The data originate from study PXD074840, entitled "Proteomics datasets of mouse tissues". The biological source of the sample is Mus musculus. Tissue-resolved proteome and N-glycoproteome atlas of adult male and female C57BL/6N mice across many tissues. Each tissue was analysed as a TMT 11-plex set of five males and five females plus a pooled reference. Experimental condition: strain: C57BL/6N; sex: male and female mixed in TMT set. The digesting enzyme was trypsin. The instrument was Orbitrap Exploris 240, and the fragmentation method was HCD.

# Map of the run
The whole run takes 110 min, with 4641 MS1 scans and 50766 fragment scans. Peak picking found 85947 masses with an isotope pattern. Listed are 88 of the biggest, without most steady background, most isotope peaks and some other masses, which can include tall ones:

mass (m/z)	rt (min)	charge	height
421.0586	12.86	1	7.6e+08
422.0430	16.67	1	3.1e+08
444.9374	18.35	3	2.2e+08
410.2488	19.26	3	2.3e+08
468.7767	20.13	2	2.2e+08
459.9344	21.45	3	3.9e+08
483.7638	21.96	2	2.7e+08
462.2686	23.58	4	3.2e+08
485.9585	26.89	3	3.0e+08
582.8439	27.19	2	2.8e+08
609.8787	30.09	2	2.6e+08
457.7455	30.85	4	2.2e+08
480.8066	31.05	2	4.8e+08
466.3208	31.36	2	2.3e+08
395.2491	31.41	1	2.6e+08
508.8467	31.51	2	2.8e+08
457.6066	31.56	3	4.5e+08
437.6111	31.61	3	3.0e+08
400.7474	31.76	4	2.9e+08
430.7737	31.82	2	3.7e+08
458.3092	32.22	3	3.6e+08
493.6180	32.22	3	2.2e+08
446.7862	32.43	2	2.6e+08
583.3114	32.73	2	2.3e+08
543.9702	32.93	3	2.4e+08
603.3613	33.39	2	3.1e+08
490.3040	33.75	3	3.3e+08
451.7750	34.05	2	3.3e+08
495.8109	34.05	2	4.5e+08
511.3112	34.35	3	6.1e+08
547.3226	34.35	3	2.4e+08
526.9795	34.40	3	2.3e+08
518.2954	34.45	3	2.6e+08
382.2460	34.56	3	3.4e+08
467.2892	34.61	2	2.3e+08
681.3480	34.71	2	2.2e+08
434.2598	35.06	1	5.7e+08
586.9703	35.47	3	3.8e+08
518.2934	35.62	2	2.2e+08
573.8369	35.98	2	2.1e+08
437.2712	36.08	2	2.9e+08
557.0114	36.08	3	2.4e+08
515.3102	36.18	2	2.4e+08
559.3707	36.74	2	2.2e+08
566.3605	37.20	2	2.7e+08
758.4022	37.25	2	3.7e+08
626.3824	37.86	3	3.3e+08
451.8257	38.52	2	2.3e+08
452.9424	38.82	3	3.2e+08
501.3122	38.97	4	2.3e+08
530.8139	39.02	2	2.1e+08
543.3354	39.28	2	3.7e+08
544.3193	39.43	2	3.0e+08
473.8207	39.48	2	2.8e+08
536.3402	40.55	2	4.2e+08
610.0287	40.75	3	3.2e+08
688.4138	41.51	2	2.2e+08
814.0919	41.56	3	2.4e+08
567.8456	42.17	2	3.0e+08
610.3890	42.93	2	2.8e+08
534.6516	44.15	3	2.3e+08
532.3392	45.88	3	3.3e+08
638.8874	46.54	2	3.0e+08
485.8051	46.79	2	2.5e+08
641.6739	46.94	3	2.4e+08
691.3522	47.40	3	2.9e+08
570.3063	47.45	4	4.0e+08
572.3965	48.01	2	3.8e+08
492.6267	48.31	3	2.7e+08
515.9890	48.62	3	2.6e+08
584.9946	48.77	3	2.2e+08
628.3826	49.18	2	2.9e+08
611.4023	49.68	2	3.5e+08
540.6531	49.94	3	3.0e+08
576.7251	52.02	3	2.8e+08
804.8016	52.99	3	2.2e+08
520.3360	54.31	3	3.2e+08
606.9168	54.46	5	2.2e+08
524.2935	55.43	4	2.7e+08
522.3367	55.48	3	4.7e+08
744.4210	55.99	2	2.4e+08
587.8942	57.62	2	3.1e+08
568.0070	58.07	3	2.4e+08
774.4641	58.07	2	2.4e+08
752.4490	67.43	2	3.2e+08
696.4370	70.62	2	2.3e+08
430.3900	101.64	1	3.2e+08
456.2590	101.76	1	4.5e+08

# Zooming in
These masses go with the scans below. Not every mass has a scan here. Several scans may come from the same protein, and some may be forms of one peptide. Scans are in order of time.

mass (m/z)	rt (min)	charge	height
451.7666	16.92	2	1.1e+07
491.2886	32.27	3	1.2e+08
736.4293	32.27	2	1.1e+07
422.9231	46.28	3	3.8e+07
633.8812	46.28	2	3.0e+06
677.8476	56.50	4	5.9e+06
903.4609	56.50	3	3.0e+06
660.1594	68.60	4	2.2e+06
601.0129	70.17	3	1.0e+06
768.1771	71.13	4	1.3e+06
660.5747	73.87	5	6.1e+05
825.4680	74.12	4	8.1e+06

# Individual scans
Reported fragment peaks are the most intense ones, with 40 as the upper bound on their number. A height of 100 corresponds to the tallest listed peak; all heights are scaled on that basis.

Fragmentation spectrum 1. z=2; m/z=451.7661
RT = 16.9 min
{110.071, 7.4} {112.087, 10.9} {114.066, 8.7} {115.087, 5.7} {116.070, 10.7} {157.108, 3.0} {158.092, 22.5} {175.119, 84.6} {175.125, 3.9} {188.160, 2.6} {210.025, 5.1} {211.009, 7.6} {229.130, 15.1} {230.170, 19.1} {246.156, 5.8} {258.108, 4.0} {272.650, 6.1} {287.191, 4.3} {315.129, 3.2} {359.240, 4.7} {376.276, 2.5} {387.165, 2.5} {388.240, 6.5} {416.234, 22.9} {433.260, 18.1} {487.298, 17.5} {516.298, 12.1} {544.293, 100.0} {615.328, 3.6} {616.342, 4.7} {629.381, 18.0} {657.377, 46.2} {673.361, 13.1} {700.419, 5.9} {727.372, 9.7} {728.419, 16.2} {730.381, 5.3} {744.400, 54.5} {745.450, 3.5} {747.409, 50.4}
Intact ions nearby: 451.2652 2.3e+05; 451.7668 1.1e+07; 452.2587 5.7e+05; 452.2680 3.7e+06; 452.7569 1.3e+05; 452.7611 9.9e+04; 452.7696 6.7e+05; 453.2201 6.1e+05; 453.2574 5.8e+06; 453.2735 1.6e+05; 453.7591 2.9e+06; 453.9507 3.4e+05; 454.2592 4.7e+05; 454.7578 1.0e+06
What it could be:
- (tmt)-GEVAAAR (80%)
- something else (20%)
From: Uncharacterized protein (Gm9768, Q8C7P0), if the peptide is right
Peak identities:
112.087  R-17 immonium
157.108  y1-18
158.092  y1-17
175.119  y1
229.130  y2-17
230.170  intact tag
246.156  y2
287.191  b1
388.240  a2
416.234  b2
487.298  y5
616.342  y6
629.381  a5
657.377  b5
700.419  a6
728.419  b6

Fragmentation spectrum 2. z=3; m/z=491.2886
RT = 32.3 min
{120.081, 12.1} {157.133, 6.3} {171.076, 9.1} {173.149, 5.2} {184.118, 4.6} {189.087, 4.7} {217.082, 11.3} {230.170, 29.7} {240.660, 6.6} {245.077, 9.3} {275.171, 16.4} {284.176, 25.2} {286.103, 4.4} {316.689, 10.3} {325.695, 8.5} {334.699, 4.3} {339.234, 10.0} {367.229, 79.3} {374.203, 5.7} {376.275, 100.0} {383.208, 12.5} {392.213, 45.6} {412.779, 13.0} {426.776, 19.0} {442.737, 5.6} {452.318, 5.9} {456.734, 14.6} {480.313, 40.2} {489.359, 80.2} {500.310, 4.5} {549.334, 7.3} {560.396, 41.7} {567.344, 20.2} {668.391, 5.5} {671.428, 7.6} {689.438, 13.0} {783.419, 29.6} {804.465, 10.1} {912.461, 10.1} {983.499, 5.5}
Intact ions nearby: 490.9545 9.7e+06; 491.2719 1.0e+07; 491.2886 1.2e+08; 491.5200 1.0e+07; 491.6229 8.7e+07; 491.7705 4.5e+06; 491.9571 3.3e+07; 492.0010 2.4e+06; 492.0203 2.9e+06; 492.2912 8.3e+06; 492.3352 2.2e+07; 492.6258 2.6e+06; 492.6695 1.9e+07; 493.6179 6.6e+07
What it could be:
- (tmt)-HISTDEALK(tmt) (99%)
From: Peroxisomal bifunctional enzyme (Ehhadh, Q9DBM2)
Peak identities:
171.076  internal ST-18
184.118  b1^2
189.087  internal ST
217.082  internal TD
230.170  intact tag
240.660  b2^2
245.077  internal DE
275.171  b3-18^2
284.176  b3^2
325.695  b4-18^2
334.699  b4^2
339.234  a1
367.229  b1
376.275  y1
383.208  b5-18^2
392.213  b5^2
452.318  a2
456.734  b6^2
480.313  b2
489.359  y2
549.334  b3-18
560.396  y3
567.344  b3
668.391  b4
671.428  y4-18
689.438  y4
783.419  b5
804.465  y5
912.461  b6
983.499  b7

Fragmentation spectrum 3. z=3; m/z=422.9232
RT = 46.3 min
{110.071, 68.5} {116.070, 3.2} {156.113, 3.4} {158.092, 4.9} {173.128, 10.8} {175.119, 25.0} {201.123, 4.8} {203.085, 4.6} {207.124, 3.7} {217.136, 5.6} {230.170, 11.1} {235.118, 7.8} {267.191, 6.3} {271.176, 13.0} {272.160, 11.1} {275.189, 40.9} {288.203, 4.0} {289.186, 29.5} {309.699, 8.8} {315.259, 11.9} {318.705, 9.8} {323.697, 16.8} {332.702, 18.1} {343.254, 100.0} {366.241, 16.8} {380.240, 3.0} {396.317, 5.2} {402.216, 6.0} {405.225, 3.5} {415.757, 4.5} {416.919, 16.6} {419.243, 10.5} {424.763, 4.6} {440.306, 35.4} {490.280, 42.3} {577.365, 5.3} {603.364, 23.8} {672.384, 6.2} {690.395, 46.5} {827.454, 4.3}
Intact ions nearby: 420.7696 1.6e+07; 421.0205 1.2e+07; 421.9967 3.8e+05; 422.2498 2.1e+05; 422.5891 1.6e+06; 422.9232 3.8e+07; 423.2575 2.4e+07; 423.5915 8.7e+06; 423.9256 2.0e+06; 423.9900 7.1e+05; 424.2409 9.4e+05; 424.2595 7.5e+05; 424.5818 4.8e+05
What it could be:
- (tmt)-LPHSLAMIR (99%)
From: Peroxisomal bifunctional enzyme (Ehhadh, Q9DBM2)
Peak identities:
110.071  H immonium
158.092  y1-17
173.128  internal SL-28
175.119  y1
201.123  internal SL
203.085  internal AM
207.124  internal PH-28
230.170  intact tag
235.118  internal PH
271.176  y2-17
272.160  internal SLA
288.203  y2
289.186  b3^2
315.259  a1
323.697  b4-18^2
332.702  b4^2
343.254  b1
380.240  b5-18^2
402.216  y3-17
405.225  y7-18^2
415.757  b6-18^2
416.919  precursor-18^3
419.243  y3
424.763  b6^2
440.306  b2
490.280  y4
577.365  b3
603.364  y5
672.384  y6-18
690.395  y6
827.454  y7

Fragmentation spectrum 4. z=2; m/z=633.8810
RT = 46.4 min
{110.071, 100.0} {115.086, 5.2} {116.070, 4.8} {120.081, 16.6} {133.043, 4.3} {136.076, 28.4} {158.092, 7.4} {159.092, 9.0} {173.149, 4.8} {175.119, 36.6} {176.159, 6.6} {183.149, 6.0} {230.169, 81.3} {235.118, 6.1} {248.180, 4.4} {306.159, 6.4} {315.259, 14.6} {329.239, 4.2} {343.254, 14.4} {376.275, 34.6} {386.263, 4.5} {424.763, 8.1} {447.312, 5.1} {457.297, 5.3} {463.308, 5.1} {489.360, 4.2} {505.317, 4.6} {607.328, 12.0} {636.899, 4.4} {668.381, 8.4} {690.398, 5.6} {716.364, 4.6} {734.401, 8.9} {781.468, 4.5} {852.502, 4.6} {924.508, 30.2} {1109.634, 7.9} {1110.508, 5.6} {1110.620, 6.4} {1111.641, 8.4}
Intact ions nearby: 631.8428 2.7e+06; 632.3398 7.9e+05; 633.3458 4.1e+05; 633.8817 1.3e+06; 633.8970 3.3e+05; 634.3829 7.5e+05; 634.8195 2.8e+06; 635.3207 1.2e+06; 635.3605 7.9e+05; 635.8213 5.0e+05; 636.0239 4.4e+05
Same neutral mass as scan 3, in a different charge state and at about the same time. Recurring here: scan 3's b1, b6^2, y1 and y6.
What it could be:
- (tmt)-LPHSLAMIR (98%)
From: Peroxisomal bifunctional enzyme (Ehhadh, Q9DBM2)
Peak identities:
110.071  H immonium
158.092  y1-17
175.119  y1
230.169  intact tag
315.259  a1
343.254  b1
424.763  b6^2
690.398  y6
924.508  y8

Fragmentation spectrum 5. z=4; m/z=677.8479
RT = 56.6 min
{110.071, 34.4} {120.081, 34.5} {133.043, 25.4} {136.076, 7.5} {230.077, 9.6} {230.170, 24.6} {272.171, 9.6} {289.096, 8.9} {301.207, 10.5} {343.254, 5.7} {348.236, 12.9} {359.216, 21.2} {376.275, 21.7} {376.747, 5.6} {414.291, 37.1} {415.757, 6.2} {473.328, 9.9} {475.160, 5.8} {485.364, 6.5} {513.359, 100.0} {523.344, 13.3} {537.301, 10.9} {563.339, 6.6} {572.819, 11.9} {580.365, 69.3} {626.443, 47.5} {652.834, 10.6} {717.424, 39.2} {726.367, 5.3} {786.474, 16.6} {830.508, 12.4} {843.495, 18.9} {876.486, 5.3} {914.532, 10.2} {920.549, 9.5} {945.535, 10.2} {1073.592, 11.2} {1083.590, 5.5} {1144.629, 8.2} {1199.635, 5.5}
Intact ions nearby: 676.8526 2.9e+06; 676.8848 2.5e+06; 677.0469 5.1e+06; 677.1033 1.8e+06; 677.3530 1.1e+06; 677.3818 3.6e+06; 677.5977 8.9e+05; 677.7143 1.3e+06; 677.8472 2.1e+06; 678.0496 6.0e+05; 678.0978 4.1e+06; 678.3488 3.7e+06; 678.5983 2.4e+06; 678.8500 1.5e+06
What it could be:
- (tmt)-AIVIC(cam)GANDNFC(cam)AGADIHGFK(tmt) (99%)
From: Peroxisomal bifunctional enzyme (Ehhadh, Q9DBM2)
Peak identities:
110.071  H immonium
120.081  F immonium
133.043  C(cam) immonium
230.077  internal ND
230.170  intact tag
289.096  internal C(cam)GA
301.207  b1
359.216  y4^2
376.275  y1
414.291  b2
415.757  y5^2
485.364  a3
513.359  b3
523.344  y2
537.301  y8^2
563.339  y3-17
572.819  y9^2
580.365  y3
626.443  b4
652.834  y10^2
717.424  y4
726.367  y11^2
786.474  b5
830.508  y5
843.495  b6
914.532  b7
945.535  y6
1073.592  y8
1144.629  y9

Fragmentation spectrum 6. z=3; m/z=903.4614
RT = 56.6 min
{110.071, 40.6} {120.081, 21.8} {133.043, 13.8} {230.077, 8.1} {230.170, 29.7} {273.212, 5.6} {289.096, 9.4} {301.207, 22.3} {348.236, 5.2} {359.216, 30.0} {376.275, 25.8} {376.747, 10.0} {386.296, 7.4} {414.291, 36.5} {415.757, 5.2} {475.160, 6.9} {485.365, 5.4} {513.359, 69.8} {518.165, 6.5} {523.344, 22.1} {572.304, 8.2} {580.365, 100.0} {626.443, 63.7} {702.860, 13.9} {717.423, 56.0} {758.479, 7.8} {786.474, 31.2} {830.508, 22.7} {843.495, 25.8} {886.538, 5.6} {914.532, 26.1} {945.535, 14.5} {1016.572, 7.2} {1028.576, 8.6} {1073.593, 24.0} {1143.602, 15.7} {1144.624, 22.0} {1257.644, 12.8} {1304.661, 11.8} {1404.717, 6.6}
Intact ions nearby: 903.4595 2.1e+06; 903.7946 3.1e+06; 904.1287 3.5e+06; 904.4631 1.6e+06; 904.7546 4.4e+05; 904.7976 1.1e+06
Same neutral mass as scan 5, in a different charge state and at about the same time. Shared peaks include that scan's y3, y4, y4^2, y5, y5^2, y6, y8 and y9.
What it could be:
- (tmt)-AIVIC(cam)GANDNFC(cam)AGADIHGFK(tmt) (99%)
From: Peroxisomal bifunctional enzyme (Ehhadh, Q9DBM2)
Peak identities:
110.071  H immonium
120.081  F immonium
133.043  C(cam) immonium
230.077  internal ND
230.170  intact tag
273.212  a1
289.096  internal C(cam)GA
301.207  b1
359.216  y4^2
376.275  y1
386.296  a2
414.291  b2
415.757  y5^2
485.365  a3
513.359  b3
523.344  y2
580.365  y3
626.443  b4
717.423  y4
758.479  a5
786.474  b5
830.508  y5
843.495  b6
886.538  a7
914.532  b7
945.535  y6
1016.572  y7
1028.576  b8
1073.593  y8
1143.602  b9
1144.624  y9
1257.644  b10
1304.661  y10
1404.717  b11

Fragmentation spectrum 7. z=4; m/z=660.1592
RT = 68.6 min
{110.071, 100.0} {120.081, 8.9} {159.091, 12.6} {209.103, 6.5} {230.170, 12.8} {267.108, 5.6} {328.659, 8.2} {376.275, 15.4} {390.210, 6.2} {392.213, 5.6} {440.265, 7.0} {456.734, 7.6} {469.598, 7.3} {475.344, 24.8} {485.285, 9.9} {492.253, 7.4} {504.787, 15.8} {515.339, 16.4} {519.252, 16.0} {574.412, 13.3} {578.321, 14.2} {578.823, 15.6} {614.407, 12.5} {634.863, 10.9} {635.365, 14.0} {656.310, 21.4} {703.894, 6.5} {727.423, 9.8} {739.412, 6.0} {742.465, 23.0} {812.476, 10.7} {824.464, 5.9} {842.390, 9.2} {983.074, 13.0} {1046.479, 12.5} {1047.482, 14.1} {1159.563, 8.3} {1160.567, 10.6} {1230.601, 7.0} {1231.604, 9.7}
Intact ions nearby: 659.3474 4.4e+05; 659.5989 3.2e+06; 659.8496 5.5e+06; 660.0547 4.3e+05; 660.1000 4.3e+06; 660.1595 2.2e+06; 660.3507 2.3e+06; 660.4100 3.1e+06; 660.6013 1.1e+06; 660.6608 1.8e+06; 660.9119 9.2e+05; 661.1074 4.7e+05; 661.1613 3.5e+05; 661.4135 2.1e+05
Compared with scan 2, this peptide measures about 1165.76 Da heavier. The peaks in common include that scan's b5^2, b6^2 and y1.
What it could be:
- (tmt)-HISTDEALK(tmt)LGILDVVVK(tmt) (99%)
From: Peroxisomal bifunctional enzyme (Ehhadh, Q9DBM2)
Peak identities:
110.071  H immonium
230.170  intact tag
376.275  y1
392.213  b5^2
456.734  b6^2
475.344  y2
485.285  b9^3
492.253  b7^2
574.412  y3
727.423  b9^2
812.476  b11^2
983.074  b14^2
Probable co-eluting peptide: (tmt)-IATVQHEFLHALGFWHEQSR (4+), giving y3 390.210, b3 515.339, y4 519.252, b4 614.407, y5 656.310, b5 742.465, y6 842.390, y8 1046.479, y9 1159.563, y10 1230.601

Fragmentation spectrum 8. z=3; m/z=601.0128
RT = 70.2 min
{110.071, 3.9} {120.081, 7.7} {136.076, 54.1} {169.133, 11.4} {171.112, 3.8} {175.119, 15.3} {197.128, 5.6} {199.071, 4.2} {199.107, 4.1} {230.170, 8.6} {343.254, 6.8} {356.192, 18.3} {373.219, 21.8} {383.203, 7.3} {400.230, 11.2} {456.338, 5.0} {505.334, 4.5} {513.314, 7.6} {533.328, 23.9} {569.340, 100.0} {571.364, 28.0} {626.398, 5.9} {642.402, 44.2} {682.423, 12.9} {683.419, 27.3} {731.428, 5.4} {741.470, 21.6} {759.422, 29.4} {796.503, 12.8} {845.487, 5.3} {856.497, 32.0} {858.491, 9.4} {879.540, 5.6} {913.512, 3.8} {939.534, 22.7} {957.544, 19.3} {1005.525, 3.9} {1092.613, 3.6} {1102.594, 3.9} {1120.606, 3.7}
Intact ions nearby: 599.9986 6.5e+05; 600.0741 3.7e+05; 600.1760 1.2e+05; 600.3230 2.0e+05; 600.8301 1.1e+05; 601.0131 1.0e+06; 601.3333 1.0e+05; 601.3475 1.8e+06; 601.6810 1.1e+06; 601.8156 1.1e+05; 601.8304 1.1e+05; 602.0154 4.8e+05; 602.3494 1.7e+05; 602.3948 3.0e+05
What it could be:
- (tmt)-VGFPEVM(ox)LGILPGAR (99%)
From: Peroxisomal bifunctional enzyme (Ehhadh, Q9DBM2)
Peak identities:
120.081  F immonium
175.119  y1
230.170  intact tag
383.203  y4-17
400.230  y4
505.334  a3
513.314  y5
533.328  b3
626.398  y6
683.419  y7
731.428  a5
759.422  b5
796.503  y8
858.491  b6
879.540  y9-64
1005.525  b7

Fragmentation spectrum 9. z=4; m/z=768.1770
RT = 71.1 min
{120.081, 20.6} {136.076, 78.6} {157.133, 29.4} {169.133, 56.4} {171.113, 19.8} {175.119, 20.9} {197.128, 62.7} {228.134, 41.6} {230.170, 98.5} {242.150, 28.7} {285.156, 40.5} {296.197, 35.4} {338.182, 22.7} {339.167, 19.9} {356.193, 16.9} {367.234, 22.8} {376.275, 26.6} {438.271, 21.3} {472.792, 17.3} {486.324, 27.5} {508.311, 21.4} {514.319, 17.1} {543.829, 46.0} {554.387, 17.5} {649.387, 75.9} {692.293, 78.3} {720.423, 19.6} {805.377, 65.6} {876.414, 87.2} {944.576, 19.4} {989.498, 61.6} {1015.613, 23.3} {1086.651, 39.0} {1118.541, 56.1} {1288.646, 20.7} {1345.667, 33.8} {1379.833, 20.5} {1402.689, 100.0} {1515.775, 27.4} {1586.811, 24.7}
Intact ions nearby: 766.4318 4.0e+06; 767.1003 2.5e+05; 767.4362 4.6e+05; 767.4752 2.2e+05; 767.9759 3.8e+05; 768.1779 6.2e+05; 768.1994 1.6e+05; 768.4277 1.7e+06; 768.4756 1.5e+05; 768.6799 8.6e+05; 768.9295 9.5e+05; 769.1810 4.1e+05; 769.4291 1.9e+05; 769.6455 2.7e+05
What it could be:
- YQK(tmt)PVVAAIQGVALGGGLELALGC(cam)HYR (99%)
From: Peroxisomal bifunctional enzyme (Ehhadh, Q9DBM2)
Peak identities:
136.076  Y immonium
169.133  internal PV-28
171.113  internal VA
175.119  y1
197.128  internal PV
228.134  internal GVA
230.170  intact tag
242.150  internal IQ
285.156  internal QGV
296.197  internal PVV
338.182  y2
356.193  internal QGVA
367.234  internal PVVA
438.271  internal PVVAA
472.792  b6^2
486.324  internal QK(tmt)
508.311  b7^2
543.829  b8^2
554.387  internal K(tmt)PV
649.387  b3
692.293  y5
805.377  y6
876.414  y7
944.576  b6
989.498  y8
1015.613  b7
1086.651  b8
1118.541  y9
1288.646  y11
1345.667  y12
1402.689  y13
1515.775  y14
1586.811  y15

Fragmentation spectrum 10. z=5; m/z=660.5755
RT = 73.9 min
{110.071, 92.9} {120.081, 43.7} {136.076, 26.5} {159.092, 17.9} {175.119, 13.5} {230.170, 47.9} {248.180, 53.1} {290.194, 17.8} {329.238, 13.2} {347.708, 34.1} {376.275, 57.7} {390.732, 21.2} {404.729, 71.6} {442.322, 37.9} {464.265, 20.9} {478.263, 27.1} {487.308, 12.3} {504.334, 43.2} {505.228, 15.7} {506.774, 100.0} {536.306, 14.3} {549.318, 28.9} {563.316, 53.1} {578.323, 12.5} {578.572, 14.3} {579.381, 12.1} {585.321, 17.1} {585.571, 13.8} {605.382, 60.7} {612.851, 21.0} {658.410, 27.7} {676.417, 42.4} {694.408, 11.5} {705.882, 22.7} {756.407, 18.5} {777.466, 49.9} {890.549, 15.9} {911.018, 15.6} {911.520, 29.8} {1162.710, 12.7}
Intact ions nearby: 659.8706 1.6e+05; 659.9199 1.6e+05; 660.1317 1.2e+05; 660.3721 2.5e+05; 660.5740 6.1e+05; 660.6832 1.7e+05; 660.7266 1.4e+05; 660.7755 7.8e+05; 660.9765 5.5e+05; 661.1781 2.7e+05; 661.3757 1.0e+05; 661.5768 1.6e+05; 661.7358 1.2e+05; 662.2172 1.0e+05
What it could be:
- (tmt)-YQK(tmt)PVVAAIQGVALGGGLELALGC(cam)HYR (60%)
- something else (40%)
From: Peroxisomal bifunctional enzyme (Ehhadh, Q9DBM2), if the peptide is right
Peak identities:
110.071  H immonium
136.076  Y immonium
175.119  y1
230.170  intact tag
658.410  b8^2

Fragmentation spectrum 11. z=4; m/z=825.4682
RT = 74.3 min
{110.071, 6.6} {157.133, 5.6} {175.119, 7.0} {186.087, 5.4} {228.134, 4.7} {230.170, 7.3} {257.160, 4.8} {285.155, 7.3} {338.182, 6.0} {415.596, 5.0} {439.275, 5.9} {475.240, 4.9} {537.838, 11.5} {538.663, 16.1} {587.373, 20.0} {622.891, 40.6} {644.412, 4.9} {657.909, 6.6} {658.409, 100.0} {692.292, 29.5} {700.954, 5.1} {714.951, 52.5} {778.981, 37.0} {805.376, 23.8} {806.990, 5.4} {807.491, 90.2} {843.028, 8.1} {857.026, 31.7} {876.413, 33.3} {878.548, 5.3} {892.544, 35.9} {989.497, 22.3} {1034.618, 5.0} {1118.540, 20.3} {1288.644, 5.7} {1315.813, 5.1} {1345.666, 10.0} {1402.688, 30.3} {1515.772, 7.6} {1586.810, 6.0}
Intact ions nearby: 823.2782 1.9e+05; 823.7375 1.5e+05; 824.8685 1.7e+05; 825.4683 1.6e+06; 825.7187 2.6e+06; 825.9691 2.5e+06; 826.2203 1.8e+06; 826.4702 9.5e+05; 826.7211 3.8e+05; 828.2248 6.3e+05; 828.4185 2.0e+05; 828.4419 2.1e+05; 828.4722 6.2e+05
Relative to scan 9, this peptide measures about 229.16 Da heavier. The peaks in common include that scan's y7, y8, y9, y11, y12, y13, y14 and y15. Shifted by that mass, divided by the ion's charge: scan 9's b3 to 878.548, b6^2 to 587.373, b7^2 to 622.891, b8 to 1315.813, b8^2 to 658.409.
What it could be:
- (tmt)-YQK(tmt)PVVAAIQGVALGGGLELALGC(cam)HYR (99%)
From: Peroxisomal bifunctional enzyme (Ehhadh, Q9DBM2)
Peak identities:
110.071  H immonium
175.119  y1
186.087  internal QG
228.134  internal GVA
230.170  intact tag
285.155  internal QGV
338.182  y2
475.240  y3
537.838  b5^2
587.373  b6^2
622.891  b7^2
658.409  b8^2
692.292  y5
714.951  b9^2
778.981  b10^2
805.376  y6
807.491  b11^2
857.026  b12^2
876.413  y7
878.548  b3
892.544  b13^2
989.497  y8
1034.618  b17^2
1118.540  y9
1288.644  y11
1315.813  b8
1345.666  y12
1402.688  y13
1515.772  y14
1586.810  y15

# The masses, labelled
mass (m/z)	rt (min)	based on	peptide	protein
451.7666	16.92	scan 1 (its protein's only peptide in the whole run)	(tmt)-GEVAAAR (uncertain)	Uncharacterized protein (Q8C7P0), if the peptide is right (rests on one peptide)
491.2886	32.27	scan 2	(tmt)-HISTDEALK(tmt)	Ehhadh
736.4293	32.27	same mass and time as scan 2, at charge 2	(tmt)-HISTDEALK(tmt)	Ehhadh
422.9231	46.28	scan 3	(tmt)-LPHSLAMIR	Ehhadh
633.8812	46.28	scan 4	(tmt)-LPHSLAMIR	Ehhadh
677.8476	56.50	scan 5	(tmt)-AIVIC(cam)GANDNFC(cam)AGADIHGFK(tmt)	Ehhadh
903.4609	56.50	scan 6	(tmt)-AIVIC(cam)GANDNFC(cam)AGADIHGFK(tmt)	Ehhadh
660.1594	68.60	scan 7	(tmt)-HISTDEALK(tmt)LGILDVVVK(tmt)	Ehhadh
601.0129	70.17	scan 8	(tmt)-VGFPEVM(ox)LGILPGAR	Ehhadh
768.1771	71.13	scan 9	YQK(tmt)PVVAAIQGVALGGGLELALGC(cam)HYR	Ehhadh
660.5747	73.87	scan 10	(tmt)-YQK(tmt)PVVAAIQGVALGGGLELALGC(cam)HYR (uncertain)	Ehhadh, if the peptide is right
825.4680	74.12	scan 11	(tmt)-YQK(tmt)PVVAAIQGVALGGGLELALGC(cam)HYR	Ehhadh

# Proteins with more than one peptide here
- Scans 2, 3, 4, 5, 6, 7, 8, 9 and 11: 6 peptides of Peroxisomal bifunctional enzyme (Ehhadh, Q9DBM2). These scans cover residues 7-15, 47-67, 84-110, 118-132 and 155-172 of its 718 residues. Scan 10 may belong here too.